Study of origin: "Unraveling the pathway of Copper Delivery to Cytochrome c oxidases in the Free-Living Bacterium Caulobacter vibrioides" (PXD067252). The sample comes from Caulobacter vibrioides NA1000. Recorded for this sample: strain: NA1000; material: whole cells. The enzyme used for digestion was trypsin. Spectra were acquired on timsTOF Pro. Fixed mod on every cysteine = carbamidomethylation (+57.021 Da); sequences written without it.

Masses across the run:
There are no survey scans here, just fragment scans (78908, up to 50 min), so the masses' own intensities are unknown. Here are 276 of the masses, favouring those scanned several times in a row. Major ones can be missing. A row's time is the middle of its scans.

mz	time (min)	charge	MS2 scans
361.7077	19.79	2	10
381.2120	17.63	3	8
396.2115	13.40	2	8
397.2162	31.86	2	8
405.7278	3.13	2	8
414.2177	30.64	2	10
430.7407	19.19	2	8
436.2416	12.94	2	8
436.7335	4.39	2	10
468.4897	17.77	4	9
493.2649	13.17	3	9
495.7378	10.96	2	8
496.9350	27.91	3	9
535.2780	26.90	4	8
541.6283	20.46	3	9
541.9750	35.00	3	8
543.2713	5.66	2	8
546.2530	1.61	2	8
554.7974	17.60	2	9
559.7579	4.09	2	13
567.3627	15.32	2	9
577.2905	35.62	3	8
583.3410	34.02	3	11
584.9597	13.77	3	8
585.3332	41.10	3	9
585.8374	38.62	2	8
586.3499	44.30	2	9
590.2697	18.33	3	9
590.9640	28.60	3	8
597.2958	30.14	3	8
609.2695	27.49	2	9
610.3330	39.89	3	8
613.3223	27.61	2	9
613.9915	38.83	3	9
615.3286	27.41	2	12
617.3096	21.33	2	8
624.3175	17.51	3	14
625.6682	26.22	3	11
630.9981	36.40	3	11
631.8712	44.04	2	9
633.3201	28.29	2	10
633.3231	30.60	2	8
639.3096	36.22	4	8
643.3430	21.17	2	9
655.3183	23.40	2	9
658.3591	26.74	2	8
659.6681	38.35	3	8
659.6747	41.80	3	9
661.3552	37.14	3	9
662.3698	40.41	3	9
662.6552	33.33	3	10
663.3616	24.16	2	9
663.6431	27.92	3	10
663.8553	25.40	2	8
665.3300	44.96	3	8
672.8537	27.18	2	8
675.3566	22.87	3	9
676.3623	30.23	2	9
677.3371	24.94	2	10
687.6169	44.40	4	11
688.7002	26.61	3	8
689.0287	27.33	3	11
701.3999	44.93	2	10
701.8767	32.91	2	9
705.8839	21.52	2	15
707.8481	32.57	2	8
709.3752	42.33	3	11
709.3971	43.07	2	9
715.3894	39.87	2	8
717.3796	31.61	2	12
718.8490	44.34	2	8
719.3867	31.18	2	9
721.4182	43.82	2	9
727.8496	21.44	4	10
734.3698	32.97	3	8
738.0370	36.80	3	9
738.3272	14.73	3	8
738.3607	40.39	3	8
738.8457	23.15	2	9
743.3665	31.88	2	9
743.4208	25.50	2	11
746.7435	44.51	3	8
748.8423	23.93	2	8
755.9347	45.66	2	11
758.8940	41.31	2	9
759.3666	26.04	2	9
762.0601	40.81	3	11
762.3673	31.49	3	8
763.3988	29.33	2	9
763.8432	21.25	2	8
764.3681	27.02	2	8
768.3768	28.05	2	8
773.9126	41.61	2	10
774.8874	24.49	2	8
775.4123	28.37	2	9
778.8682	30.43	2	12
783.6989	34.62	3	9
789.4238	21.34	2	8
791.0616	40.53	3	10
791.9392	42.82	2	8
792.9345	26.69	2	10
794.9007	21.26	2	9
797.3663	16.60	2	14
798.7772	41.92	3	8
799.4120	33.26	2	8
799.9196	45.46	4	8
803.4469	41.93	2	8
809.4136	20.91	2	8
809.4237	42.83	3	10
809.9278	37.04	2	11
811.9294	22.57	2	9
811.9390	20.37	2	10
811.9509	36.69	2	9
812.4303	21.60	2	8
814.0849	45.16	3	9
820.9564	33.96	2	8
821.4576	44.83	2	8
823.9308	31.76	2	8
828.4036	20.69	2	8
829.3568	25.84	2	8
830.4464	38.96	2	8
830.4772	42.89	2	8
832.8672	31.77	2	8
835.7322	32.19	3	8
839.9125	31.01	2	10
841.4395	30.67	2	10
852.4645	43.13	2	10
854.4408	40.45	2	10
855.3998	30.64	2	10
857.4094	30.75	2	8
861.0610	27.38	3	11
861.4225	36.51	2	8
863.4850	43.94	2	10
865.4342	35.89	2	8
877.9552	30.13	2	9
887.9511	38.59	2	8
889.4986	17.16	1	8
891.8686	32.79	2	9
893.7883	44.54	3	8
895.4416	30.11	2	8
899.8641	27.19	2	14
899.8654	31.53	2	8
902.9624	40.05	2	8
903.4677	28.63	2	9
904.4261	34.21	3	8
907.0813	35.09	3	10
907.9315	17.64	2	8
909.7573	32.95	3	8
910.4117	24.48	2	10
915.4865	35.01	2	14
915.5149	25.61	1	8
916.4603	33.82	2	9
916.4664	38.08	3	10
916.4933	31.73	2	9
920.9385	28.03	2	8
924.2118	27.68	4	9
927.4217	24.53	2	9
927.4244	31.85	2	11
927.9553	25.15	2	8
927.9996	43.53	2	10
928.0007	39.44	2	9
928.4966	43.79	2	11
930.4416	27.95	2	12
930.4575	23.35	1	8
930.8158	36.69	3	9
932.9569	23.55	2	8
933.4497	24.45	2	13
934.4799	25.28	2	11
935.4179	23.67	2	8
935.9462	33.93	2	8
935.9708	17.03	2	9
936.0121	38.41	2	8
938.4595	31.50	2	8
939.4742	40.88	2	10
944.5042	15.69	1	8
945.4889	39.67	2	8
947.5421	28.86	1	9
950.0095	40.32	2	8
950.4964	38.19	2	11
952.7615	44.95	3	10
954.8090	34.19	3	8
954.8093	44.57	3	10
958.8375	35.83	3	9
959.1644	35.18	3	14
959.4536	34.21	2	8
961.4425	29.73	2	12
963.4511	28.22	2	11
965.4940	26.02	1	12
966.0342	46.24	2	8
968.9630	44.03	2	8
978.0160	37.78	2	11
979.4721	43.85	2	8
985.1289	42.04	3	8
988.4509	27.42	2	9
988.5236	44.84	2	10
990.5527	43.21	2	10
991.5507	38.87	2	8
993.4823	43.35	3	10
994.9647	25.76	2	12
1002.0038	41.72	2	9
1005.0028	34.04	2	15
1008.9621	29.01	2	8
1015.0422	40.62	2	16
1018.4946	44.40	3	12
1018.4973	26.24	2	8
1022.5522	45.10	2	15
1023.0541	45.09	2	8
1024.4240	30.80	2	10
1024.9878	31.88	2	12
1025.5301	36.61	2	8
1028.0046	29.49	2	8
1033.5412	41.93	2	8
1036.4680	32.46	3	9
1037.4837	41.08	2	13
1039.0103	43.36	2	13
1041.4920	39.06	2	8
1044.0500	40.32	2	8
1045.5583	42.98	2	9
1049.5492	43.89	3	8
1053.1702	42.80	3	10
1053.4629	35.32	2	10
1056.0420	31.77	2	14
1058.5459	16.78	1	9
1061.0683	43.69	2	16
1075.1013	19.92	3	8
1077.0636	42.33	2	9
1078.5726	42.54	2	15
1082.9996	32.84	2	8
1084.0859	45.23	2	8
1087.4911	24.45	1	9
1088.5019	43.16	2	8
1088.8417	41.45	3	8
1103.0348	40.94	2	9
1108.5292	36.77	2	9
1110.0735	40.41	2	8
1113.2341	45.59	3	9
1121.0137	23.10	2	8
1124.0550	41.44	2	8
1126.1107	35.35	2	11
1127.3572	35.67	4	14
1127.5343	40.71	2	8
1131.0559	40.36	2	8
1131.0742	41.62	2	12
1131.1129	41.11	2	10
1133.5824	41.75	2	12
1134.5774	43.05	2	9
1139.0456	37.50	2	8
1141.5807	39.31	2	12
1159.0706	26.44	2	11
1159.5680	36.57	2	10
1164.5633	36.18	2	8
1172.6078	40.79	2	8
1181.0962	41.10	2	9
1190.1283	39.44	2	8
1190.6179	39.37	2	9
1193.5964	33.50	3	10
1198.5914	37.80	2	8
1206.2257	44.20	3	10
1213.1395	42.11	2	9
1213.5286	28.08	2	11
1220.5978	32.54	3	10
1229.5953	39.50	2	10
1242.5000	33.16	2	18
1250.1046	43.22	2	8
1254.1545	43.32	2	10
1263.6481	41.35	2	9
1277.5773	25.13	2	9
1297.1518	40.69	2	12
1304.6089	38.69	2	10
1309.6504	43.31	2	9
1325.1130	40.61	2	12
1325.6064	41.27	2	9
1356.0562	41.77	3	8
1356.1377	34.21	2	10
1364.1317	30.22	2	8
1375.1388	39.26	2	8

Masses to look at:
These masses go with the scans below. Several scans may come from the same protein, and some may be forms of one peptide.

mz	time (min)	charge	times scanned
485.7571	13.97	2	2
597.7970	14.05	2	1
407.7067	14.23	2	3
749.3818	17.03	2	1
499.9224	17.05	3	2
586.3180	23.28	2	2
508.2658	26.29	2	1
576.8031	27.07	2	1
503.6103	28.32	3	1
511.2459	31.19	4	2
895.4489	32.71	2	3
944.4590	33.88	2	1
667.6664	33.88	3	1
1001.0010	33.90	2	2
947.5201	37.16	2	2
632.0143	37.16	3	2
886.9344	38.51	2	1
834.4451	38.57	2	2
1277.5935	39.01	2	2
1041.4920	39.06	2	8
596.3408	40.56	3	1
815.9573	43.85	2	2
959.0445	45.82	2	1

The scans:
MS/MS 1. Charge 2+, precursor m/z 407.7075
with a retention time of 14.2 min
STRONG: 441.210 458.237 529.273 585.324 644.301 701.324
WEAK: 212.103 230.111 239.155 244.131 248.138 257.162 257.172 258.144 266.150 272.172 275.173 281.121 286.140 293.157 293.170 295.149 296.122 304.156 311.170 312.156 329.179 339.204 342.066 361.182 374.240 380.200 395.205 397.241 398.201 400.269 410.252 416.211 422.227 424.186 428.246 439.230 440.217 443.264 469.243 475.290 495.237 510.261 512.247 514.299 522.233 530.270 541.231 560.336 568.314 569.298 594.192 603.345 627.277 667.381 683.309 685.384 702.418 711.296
Proposed sequence: LGDAPGER
ID confidence: 99%
Lower-ranked matches: -
From: Serine palmitoyltransferase (spt, A0A0H3C7E9)
Matched peaks:
- 361.18: y3
- 458.24: y4
- 529.27: y5
- 644.30: y6
- 701.32: y7
- 286.14: b3
- 441.21: y4-NH3
- 512.25: y5-NH3
- 627.28: y6-NH3
- 683.31: y7-H2O
- 258.14: a3
Apparently also in the isolation window: IVQTVQK, 2+, precursor 408.25. Ions: y2 275.17, y3 374.24, y4 475.29, y5 603.35, y6 702.42

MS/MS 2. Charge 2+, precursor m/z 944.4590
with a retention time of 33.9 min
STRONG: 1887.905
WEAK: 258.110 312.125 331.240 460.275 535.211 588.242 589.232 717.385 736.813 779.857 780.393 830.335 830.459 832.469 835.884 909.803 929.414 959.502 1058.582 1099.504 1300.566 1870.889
Proposed sequence: ANGSFESHVELEQELAK
ID confidence: 99%
Lower-ranked matches: -
From: Serine palmitoyltransferase (spt, A0A0H3C7E9)
Matched peaks:
- 331.24: y3
- 460.28: y4
- 717.39: y6
- 830.46: y7
- 959.50: y8
- 1058.58: y9
- 830.34: b8
- 929.41: b9
- 1300.57: b12
- 835.88: b15^2+
- 312.13: b4-H2O
- 588.24: b6-H2O
- 589.23: b6-NH3
- 1887.91: precursor

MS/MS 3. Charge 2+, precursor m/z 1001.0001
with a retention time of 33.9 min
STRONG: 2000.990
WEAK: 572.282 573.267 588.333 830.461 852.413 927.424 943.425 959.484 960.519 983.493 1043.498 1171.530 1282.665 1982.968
Proposed sequence: IANGSFESHVELEQELAK
ID confidence: 60%
Lower-ranked matches: -
From: Serine palmitoyltransferase (spt, A0A0H3C7E9), if the peptide is right
Matched peaks:
- 588.33: y5
- 830.46: y7
- 1282.67: y11
- 943.43: b9
- 1171.53: b11
- 572.28: b6-H2O
- 573.27: b6-NH3
- 2000.99: precursor

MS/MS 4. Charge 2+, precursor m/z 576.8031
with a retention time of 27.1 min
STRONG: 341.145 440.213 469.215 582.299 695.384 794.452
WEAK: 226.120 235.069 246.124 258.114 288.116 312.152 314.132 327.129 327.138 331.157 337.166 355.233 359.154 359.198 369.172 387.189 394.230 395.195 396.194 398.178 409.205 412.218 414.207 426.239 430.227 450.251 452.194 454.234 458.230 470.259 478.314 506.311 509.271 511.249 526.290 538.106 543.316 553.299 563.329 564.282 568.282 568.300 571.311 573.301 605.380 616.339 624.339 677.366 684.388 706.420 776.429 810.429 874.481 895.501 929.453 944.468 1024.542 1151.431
Proposed sequence: AGETVLIAAHGN
ID confidence: 99%
Lower-ranked matches: -
From: 2,3-bisphosphoglycerate-dependent phosphoglycerate mutase (gpmA, B8GYN6)
Matched peaks:
- 327.14: y3
- 398.18: y4
- 469.22: y5
- 582.30: y6
- 695.38: y7
- 794.45: y8
- 895.50: y9
- 1024.54: y10
- 359.15: b4
- 458.23: b5
- 571.31: b6
- 684.39: b7
- 452.19: y5-NH3
- 341.15: b4-H2O
- 440.21: b5-H2O
- 553.30: b6-H2O
- 430.23: a5
- 543.32: a6
- 288.12: GET internal
- 387.19: GETV internal

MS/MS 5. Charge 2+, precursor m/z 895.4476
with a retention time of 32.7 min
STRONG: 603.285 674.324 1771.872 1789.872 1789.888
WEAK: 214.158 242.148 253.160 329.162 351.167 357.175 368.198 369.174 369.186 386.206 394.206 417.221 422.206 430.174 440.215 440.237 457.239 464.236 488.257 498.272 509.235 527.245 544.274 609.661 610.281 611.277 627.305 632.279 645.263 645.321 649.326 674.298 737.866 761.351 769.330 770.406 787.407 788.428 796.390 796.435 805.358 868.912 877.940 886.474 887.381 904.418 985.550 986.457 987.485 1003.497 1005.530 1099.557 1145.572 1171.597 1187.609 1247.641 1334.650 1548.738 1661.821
Proposed sequence: QIGSASTCVVIADAANGR
ID confidence: 99%
Lower-ranked matches: -
From: Lipoprotein (CCNA_02379, A0A0H3CBX8)
Matched peaks:
- 417.22: y4
- 488.26: y5
- 603.29: y6
- 674.32: y7
- 787.41: y8
- 886.47: y9
- 985.55: y10
- 1145.57: y11
- 1548.74: y16
- 1661.82: y17
- 242.15: b2
- 386.21: b4
- 457.24: b5
- 544.27: b6
- 645.32: b7
- 805.36: b8
- 904.42: b9
- 1003.50: b10
- 1187.61: b12
- 329.16: y3-NH3
- 368.20: b4-H2O
- 369.17: b4-NH3
- 440.22: b5-NH3
- 527.25: b6-NH3
- 627.31: b7-H2O
- 887.38: b9-NH3
- 986.46: b10-NH3
- 1099.56: b11-NH3
- 214.16: a2
- 1789.89: precursor

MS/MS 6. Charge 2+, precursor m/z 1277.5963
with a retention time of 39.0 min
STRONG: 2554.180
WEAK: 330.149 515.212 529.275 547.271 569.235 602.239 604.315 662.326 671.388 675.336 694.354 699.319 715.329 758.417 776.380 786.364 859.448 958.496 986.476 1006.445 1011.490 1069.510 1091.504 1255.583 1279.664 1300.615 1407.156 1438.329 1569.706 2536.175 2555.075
Proposed sequence: AAGEDASLASLTVDYGAGETAGDLDGK
ID confidence: 90%
Lower-ranked matches: -
From: PaaI-family thioesterase-like protein (CCNA_03564, A0A0H3CFA2)
Matched peaks:
- 547.27: y5
- 675.34: y7
- 776.38: y8
- 515.21: b6
- 602.24: b7
- 715.33: b8
- 786.36: b9
- 986.48: b11
- 1011.49: y21-H2O^2+
- 1069.51: b12-H2O
- 2554.18: precursor

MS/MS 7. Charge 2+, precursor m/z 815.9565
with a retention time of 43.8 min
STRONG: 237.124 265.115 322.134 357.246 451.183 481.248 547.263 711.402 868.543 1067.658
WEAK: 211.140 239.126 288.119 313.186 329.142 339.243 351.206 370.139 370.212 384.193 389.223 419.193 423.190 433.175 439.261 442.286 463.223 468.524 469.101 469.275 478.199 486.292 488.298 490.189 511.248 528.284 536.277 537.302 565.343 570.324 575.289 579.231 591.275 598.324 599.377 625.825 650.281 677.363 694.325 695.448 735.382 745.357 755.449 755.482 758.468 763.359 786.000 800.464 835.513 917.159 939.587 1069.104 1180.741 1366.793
Proposed sequence: TYGEIGAALGVIEPLK
ID confidence: 99%
Lower-ranked matches: -
From: Serine palmitoyltransferase (spt, A0A0H3C7E9)
Matched peaks:
- 357.25: y3
- 486.29: y4
- 599.38: y5
- 868.54: y8
- 939.59: y9
- 1067.66: y11
- 1180.74: y12
- 1366.79: y14
- 265.12: b2
- 322.13: b3
- 451.18: b4
- 763.36: b8
- 433.18: b4-H2O
- 745.36: b8-H2O
- 237.12: a2
- 423.19: a4
- 313.19: IGAA internal

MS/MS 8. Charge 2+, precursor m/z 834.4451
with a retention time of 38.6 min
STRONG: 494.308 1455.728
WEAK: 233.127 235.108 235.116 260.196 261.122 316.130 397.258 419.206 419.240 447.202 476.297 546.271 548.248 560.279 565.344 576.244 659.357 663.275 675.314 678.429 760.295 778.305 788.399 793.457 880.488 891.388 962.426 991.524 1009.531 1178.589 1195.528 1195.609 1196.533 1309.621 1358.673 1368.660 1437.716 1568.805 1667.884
Proposed sequence: VLPYWESDIAPHLK
ID confidence: 99%
Lower-ranked matches: -
From: 2,3-bisphosphoglycerate-dependent phosphoglycerate mutase (gpmA, B8GYN6)
Matched peaks:
- 260.20: y2
- 397.26: y3
- 494.31: y4
- 565.34: y5
- 678.43: y6
- 793.46: y7
- 880.49: y8
- 1009.53: y9
- 1195.61: y10
- 1358.67: y11
- 1455.73: y12
- 1568.81: y13
- 659.36: b5
- 788.40: b6
- 476.30: y4-H2O
- 991.52: y9-H2O
- 1178.59: y10-NH3
- 1437.72: y12-H2O
- 1667.88: precursor
- 233.13: PY-CO internal
- 261.12: PY internal
- 316.13: WE internal
- 419.24: IAPH internal
- 447.20: PYW internal
- 576.24: PYWE internal
- 663.28: PYWES internal
- 778.31: PYWESD internal

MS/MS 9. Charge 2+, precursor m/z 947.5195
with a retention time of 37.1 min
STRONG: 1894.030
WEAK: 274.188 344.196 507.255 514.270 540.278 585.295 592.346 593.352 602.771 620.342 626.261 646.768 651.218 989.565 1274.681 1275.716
Proposed sequence: YKGASLPSTESLATTLVR
ID confidence: 60%
Lower-ranked matches: -
From: 2,3-bisphosphoglycerate-dependent phosphoglycerate mutase (gpmA, B8GYN6), if the peptide is right
Matched peaks:
- 274.19: y2
- 989.57: y9
- 1274.68: y12
- 507.26: b5
- 620.34: b6
- 592.35: a6
- 1894.03: precursor

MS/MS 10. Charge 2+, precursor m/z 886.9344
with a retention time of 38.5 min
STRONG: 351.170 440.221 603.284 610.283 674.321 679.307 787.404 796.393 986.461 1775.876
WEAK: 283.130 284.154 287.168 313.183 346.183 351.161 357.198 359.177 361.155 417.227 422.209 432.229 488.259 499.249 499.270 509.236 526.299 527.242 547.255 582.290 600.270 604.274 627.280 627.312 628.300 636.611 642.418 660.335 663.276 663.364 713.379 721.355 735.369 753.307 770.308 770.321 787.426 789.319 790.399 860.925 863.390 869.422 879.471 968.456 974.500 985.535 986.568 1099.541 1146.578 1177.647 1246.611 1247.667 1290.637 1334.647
Compared with scan 5, this peptide measures about 17.03 Da lighter. The peaks in common include scan 5's y4, y5, y6, y7, y8 and y10. Shifted by that mass: that scan's b5 to 440.22, b6 to 527.24, b7 to 628.30, b10 to 986.46.
Proposed sequence: [-17.0265]-QIGSASTCVVIADAANGR
ID confidence: 99%
Lower-ranked matches: -
From: Lipoprotein (CCNA_02379, A0A0H3CBX8)
Matched peaks:
- 346.18: y3
- 417.23: y4
- 488.26: y5
- 603.28: y6
- 674.32: y7
- 787.40: y8
- 985.54: y10
- 1246.61: y12
- 440.22: b5
- 527.24: b6
- 628.30: b7
- 986.46: b10
- 1099.54: b11
- 351.17: b4-H2O
- 422.21: b5-H2O
- 509.24: b6-H2O
- 610.28: b7-H2O
- 770.31: b8-H2O
- 968.46: b10-H2O
- 499.25: a6
- 359.18: CVV internal
- 361.16: TCV internal

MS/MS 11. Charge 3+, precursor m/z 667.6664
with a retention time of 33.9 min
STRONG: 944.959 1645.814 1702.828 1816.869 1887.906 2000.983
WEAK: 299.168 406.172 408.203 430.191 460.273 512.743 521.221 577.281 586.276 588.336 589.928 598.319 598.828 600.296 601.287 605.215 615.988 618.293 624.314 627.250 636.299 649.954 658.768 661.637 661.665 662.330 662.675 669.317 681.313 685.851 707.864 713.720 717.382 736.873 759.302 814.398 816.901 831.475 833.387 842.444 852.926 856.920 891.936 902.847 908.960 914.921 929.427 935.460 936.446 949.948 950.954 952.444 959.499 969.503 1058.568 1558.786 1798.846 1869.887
Compared with scan 2, this peptide measures about 113.07 Da heavier. The peaks in common include that scan's y4, y6, y8 and y9.
Proposed sequence: IANGSFESHVELEQELAK
ID confidence: 99%
Lower-ranked matches: -
From: Serine palmitoyltransferase (spt, A0A0H3C7E9)
Matched peaks:
- 460.27: y4
- 588.34: y5
- 717.38: y6
- 959.50: y8
- 1058.57: y9
- 598.32: y10^2+
- 1558.79: y13
- 1645.81: y14
- 1702.83: y15
- 1816.87: y16
- 1887.91: y17
- 299.17: b3
- 586.28: b11^2+
- 814.40: y14-H2O^2+
- 1798.85: y16-H2O
- 1869.89: y17-H2O
- 935.46: y17-H2O^2+
- 512.74: b10-H2O^2+
- 661.67: precursor-H2O^3+
- 2000.98: precursor
- 406.17: NGSF internal

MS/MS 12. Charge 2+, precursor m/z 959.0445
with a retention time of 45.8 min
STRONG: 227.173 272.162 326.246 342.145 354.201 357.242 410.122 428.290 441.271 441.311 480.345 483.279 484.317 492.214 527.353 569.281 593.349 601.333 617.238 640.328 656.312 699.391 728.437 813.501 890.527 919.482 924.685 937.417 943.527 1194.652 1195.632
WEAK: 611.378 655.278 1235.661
Proposed sequence: LIVVEGIYSMIGDVAPLK
ID confidence: 90%
Lower-ranked matches: -
From: Serine palmitoyltransferase (spt, A0A0H3C7E9)
Matched peaks:
- 428.29: y4
- 527.35: y5
- 699.39: y7
- 943.53: y9
- 227.17: b2
- 326.25: b3
- 611.38: b6
- 441.27: IVVE internal

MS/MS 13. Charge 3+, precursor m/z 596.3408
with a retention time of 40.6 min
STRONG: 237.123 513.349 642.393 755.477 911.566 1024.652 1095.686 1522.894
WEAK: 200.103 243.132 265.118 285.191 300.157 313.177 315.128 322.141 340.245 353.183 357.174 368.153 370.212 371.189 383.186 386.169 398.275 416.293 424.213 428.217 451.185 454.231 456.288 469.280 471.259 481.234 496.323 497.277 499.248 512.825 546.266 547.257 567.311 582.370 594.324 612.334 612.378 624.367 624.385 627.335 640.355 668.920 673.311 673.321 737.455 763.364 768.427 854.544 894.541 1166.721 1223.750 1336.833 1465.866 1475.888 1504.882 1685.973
Compared with scan 7, this peptide measures about 156.10 Da heavier. The peaks in common include scan 7's b2, b3, b4 and b8. Shifted by that mass: scan 7's y3 to 513.35 (y4 here), y4 to 642.39 (y5 here), y5 to 755.48 (y6 here), y8 to 1024.65 (y9 here), y9 to 1095.69 (y10 here).
Proposed sequence: TYGEIGAALGVIEPLKR
ID confidence: 99%
Lower-ranked matches: -
From: Serine palmitoyltransferase (spt, A0A0H3C7E9)
Matched peaks:
- 416.29: y3
- 513.35: y4
- 642.39: y5
- 755.48: y6
- 854.54: y7
- 911.57: y8
- 456.29: y8^2+
- 1024.65: y9
- 512.83: y9^2+
- 1095.69: y10
- 1166.72: y11
- 1223.75: y12
- 612.38: y12^2+
- 1336.83: y13
- 668.92: y13^2+
- 1465.87: y14
- 1522.89: y15
- 1685.97: y16
- 265.12: b2
- 322.14: b3
- 451.19: b4
- 763.36: b8
- 496.32: y4-NH3
- 624.39: y5-H2O
- 737.46: y6-H2O
- 894.54: y8-NH3
- 1504.88: y15-H2O
- 546.27: b5-H2O
- 237.12: a2
- 200.10: GAA internal
- 243.13: EI internal
- 300.16: GEI internal
- 357.17: GEIG internal

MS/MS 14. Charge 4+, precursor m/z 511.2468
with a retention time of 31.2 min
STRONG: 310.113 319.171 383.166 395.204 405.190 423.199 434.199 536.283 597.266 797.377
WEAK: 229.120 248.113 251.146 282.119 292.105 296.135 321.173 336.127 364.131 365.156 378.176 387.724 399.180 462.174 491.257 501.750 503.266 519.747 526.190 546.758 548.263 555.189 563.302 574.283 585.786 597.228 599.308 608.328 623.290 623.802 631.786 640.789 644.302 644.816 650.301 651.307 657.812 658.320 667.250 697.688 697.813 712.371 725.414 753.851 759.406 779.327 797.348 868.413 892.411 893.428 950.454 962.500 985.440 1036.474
Proposed sequence: GDHLILDADSHASIYDGSR
ID confidence: 99%
Lower-ranked matches: -
From: Serine palmitoyltransferase (spt, A0A0H3C7E9)
Matched peaks:
- 319.17: y3
- 434.20: y4
- 597.27: y5
- 797.38: y7
- 868.41: y8
- 546.76: y10^2+
- 753.85: y14^2+
- 310.11: b3
- 423.20: b4
- 536.28: b5
- 950.45: b9
- 623.29: b12^2+
- 292.11: b3-H2O
- 405.19: b4-H2O
- 657.81: b13-H2O^2+
- 282.12: a3
- 395.20: a4
- 229.12: LD internal
- 296.14: SHA internal
- 383.17: SHAS internal
- 658.32: b13-H2O^2+ isotope

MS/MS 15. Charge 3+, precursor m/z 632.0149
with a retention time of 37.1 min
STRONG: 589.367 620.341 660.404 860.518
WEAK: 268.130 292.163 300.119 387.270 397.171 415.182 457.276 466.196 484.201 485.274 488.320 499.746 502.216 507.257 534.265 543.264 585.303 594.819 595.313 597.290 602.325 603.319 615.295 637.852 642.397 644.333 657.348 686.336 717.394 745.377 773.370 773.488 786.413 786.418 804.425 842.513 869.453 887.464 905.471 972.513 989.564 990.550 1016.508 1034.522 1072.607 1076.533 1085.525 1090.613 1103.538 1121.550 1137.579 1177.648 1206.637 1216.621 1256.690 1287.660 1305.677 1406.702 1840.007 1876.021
Proposed sequence: YKGASLPSTESLATTLVR
ID confidence: 99%
Lower-ranked matches: -
From: 2,3-bisphosphoglycerate-dependent phosphoglycerate mutase (gpmA, B8GYN6)
Matched peaks:
- 387.27: y3
- 488.32: y4
- 589.37: y5
- 660.40: y6
- 773.49: y7
- 860.52: y8
- 989.56: y9
- 1090.61: y10
- 1177.65: y11
- 637.85: y12^2+
- 292.16: b2
- 507.26: b5
- 620.34: b6
- 717.39: b7
- 804.43: b8
- 905.47: b9
- 1034.52: b10
- 1121.55: b11
- 1305.68: b13
- 642.40: y6-H2O
- 842.51: y8-H2O
- 1072.61: y10-H2O
- 1256.69: y12-H2O
- 602.33: b6-H2O
- 603.32: b6-NH3
- 786.41: b8-H2O
- 887.46: b9-H2O
- 1016.51: b10-H2O
- 1103.54: b11-H2O
- 1216.62: b12-H2O
- 1287.66: b13-H2O
- 644.33: b13-H2O^2+
- 745.38: b15-H2O^2+
- 415.18: PSTE internal
- 502.22: PSTES internal
- 615.30: PSTESL internal

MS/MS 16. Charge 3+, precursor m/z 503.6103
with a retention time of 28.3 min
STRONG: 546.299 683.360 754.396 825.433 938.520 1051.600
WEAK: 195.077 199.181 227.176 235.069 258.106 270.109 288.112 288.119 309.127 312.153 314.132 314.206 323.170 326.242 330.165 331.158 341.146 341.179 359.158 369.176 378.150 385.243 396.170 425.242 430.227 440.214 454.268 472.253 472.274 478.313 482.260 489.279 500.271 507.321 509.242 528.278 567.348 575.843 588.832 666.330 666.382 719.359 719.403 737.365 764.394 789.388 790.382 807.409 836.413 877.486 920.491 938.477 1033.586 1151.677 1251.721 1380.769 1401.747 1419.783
Compared with scan 4, this peptide measures about 356.22 Da heavier. Shared peaks include that scan's b4. Shifted by that mass: that scan's y3 to 683.36 (y6 here), y4 to 754.40 (y7 here), y5 to 825.43 (y8 here), y6 to 938.52 (y9 here), y7 to 1051.60 (y10 here).
Proposed sequence: AGETVLIAAHGNSLR
ID confidence: 99%
Lower-ranked matches: -
From: 2,3-bisphosphoglycerate-dependent phosphoglycerate mutase (gpmA, B8GYN6)
Matched peaks:
- 489.28: y4
- 546.30: y5
- 683.36: y6
- 754.40: y7
- 825.43: y8
- 938.52: y9
- 1051.60: y10
- 575.84: y11^2+
- 1251.72: y12
- 1380.77: y13
- 719.40: y14^2+
- 258.11: b3
- 359.16: b4
- 482.26: b10^2+
- 472.25: y4-NH3
- 666.33: y6-NH3
- 737.37: y7-NH3
- 1033.59: y10-H2O
- 1419.78: y14-H2O
- 341.15: b4-H2O
- 440.21: b5-H2O
- 666.38: b7-H2O
- 199.18: LI-CO internal
- 227.18: LI internal
- 270.11: GET-H2O internal
- 288.12: GET internal
- 312.15: ETV-H2O internal
- 314.21: TVL internal
- 326.24: VLI internal
- 330.17: ETV internal

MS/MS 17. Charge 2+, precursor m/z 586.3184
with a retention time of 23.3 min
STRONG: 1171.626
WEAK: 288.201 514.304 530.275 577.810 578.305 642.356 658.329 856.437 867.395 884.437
Proposed sequence: RMIEQPELR
ID confidence: 90%
Lower-ranked matches: -
From: Serine palmitoyltransferase (spt, A0A0H3C7E9)
Matched peaks:
- 288.20: y2
- 514.30: y4
- 642.36: y5
- 530.28: b4
- 658.33: b5
- 884.44: b7
- 867.40: b7-NH3
- 856.44: a7
- 577.81: precursor-NH3^2+
- 1171.63: precursor

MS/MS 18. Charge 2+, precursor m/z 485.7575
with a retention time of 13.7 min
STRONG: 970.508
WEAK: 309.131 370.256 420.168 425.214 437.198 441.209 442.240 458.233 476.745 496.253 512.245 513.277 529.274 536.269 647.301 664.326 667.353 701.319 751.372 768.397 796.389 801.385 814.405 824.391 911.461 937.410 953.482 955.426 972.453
Compared with scan 1, the neutral mass is about 156.10 Da heavier. Shared peaks include that scan's y4, y5 and y7. Shifted by that mass: scan 1's b3 to 442.24 (b4 here).
Proposed sequence: RLGDAPGER
ID confidence: 99%
Lower-ranked matches: -
From: Serine palmitoyltransferase (spt, A0A0H3C7E9)
Matched peaks:
- 458.23: y4
- 529.27: y5
- 701.32: y7
- 814.41: y8
- 442.24: b4
- 513.28: b5
- 667.35: b7
- 796.39: b8
- 441.21: y4-NH3
- 512.25: y5-NH3
- 425.21: b4-NH3
- 496.25: b5-NH3
- 768.40: a8
- 476.75: precursor-H2O^2+
- 970.51: precursor
Apparently also in the isolation window: GNHQVMMR, 2+, precursor 486.73. Ions: b3 309.13, y3 437.20, y4 536.27, y5 664.33, y6 801.39

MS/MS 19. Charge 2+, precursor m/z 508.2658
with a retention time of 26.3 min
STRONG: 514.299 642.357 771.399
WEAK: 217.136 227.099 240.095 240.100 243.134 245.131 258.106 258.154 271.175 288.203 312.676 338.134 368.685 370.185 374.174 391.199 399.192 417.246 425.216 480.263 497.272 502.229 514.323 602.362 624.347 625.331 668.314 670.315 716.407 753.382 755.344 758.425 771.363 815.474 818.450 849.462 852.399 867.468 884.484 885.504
Compared with scan 17, the neutral mass is about 156.11 Da lighter. Recurring here: that scan's y2, y4 and y5. Shifted by that mass: that scan's b4 to 374.17 (b3 here), b5 to 502.23 (b4 here).
Proposed sequence: MIEQPELR
ID confidence: 99%
Lower-ranked matches: -
From: Serine palmitoyltransferase (spt, A0A0H3C7E9)
Matched peaks:
- 288.20: y2
- 417.25: y3
- 514.30: y4
- 642.36: y5
- 771.40: y6
- 884.48: y7
- 245.13: b2
- 374.17: b3
- 502.23: b4
- 271.18: y2-NH3
- 497.27: y4-NH3
- 624.35: y5-H2O
- 625.33: y5-NH3
- 312.68: y5-H2O^2+
- 753.38: y6-H2O
- 217.14: a2
- 243.13: IE internal

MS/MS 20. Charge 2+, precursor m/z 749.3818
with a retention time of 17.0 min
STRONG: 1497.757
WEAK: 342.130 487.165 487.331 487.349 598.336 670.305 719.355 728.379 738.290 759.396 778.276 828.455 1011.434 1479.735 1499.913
Proposed sequence: FRHNDPEDLAKR
ID confidence: 60%
Lower-ranked matches: -
From: Serine palmitoyltransferase (spt, A0A0H3C7E9), if the peptide is right
Matched peaks:
- 487.33: y4
- 828.46: y7
- 670.31: b5
- 1011.43: b8
- 1497.76: precursor

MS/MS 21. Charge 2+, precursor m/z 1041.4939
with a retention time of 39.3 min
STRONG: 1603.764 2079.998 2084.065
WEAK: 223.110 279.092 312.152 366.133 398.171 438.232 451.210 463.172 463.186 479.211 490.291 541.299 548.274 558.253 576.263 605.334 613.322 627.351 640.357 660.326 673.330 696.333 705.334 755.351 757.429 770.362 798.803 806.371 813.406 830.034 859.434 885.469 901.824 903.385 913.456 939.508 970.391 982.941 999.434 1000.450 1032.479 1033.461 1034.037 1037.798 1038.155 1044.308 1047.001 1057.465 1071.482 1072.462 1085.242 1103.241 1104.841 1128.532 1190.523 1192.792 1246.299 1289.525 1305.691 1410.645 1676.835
Proposed sequence: SYDIPPPELAPGGEYDFSK
ID confidence: 90%
Lower-ranked matches: -
From: 2,3-bisphosphoglycerate-dependent phosphoglycerate mutase (gpmA, B8GYN6)
Matched peaks:
- 999.43: y9
- 705.33: y13^2+
- 1603.76: y15
- 366.13: b3
- 479.21: b4
- 576.26: b5
- 673.33: b6
- 770.36: b7
- 696.33: y13-H2O^2+
- 558.25: b5-H2O
- 223.11: a2
- 548.27: a5
- 1032.48: precursor-H2O^2+

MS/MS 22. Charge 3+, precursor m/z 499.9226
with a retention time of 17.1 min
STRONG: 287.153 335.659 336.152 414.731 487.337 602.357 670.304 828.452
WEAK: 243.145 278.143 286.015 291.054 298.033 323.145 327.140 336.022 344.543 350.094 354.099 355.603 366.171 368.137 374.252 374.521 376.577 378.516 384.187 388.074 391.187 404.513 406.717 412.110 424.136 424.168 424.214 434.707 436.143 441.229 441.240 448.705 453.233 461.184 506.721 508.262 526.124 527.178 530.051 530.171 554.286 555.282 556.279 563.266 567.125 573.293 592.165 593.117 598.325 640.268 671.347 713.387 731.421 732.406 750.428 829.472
Proposed sequence: FRHNDPEDLAKR
ID confidence: 99%
Lower-ranked matches: -
From: Serine palmitoyltransferase (spt, A0A0H3C7E9)
Matched peaks:
- 374.25: y3
- 487.34: y4
- 602.36: y5
- 828.45: y7
- 414.73: y7^2+
- 441.24: b3
- 555.28: b4
- 278.14: b4^2+
- 670.30: b5
- 335.66: b5^2+
- 384.19: b6^2+
- 448.71: b7^2+
- 713.39: y6-H2O
- 287.15: b2-NH3
- 424.21: b3-NH3
- 327.14: b5-NH3^2+

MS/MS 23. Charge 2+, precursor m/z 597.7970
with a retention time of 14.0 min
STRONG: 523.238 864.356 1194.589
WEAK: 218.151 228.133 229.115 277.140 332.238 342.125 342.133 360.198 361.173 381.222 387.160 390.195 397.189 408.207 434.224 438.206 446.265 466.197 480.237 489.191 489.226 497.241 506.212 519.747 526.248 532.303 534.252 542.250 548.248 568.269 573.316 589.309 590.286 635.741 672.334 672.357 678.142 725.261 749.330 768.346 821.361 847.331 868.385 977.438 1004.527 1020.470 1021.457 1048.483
Proposed sequence: RHNDPEDLAK
ID confidence: 99%
Lower-ranked matches: -
From: Serine palmitoyltransferase (spt, A0A0H3C7E9)
Matched peaks:
- 218.15: y2
- 446.27: y4
- 672.36: y6
- 519.75: y9^2+
- 408.21: b3
- 523.24: b4
- 749.33: b6
- 864.36: b7
- 977.44: b8
- 489.23: b8^2+
- 1048.48: b9
- 1020.47: y9-H2O
- 1021.46: y9-NH3
- 277.14: b2-NH3
- 390.20: b3-H2O
- 506.21: b4-NH3
- 847.33: b7-NH3
- 1194.59: precursor
- 526.25: PEDLA internal

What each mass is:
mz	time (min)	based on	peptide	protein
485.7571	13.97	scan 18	RLGDAPGER	spt
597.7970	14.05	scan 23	RHNDPEDLAK	spt
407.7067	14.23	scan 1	LGDAPGER	spt
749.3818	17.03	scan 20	FRHNDPEDLAKR (uncertain)	spt, if the peptide is right
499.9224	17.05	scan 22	FRHNDPEDLAKR	spt
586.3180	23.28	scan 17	RMIEQPELR	spt
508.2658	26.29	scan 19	MIEQPELR	spt
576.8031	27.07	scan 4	AGETVLIAAHGN	gpmA
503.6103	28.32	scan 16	AGETVLIAAHGNSLR	gpmA
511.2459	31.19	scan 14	GDHLILDADSHASIYDGSR	spt
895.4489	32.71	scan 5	QIGSASTCVVIADAANGR	Lipoprotein (A0A0H3CBX8)
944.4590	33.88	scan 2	ANGSFESHVELEQELAK	spt
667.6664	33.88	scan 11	IANGSFESHVELEQELAK	spt
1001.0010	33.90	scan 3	IANGSFESHVELEQELAK (uncertain)	spt, if the peptide is right
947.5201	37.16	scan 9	YKGASLPSTESLATTLVR (uncertain)	gpmA, if the peptide is right
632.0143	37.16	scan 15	YKGASLPSTESLATTLVR	gpmA
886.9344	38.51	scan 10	[-17.0265]-QIGSASTCVVIADAANGR	Lipoprotein (A0A0H3CBX8)
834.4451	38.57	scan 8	VLPYWESDIAPHLK	gpmA
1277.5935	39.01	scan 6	AAGEDASLASLTVDYGAGETAGDLDGK	PaaI-family thioesterase-like protein (A0A0H3CFA2)
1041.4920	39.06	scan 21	SYDIPPPELAPGGEYDFSK	gpmA
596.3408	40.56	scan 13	TYGEIGAALGVIEPLKR	spt
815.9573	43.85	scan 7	TYGEIGAALGVIEPLK	spt
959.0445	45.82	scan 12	LIVVEGIYSMIGDVAPLK	spt

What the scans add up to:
- Scans 1, 2, 7, 11, 12, 13, 14, 17, 18, 19, 22 and 23: 12 peptides of Serine palmitoyltransferase (spt, A0A0H3C7E9). These scans cover residues 82-99, 127-145, 154-165, 168-194, 290-298 and 385-401 of its 404 residues. Scans 3 and 20 may belong here too.
- Scans 4, 8, 15, 16 and 21: 5 peptides of 2,3-bisphosphoglycerate-dependent phosphoglycerate mutase (gpmA, B8GYN6). These scans cover residues 116-134 and 138-184 of its 237 residues. Scan 9 may belong here too.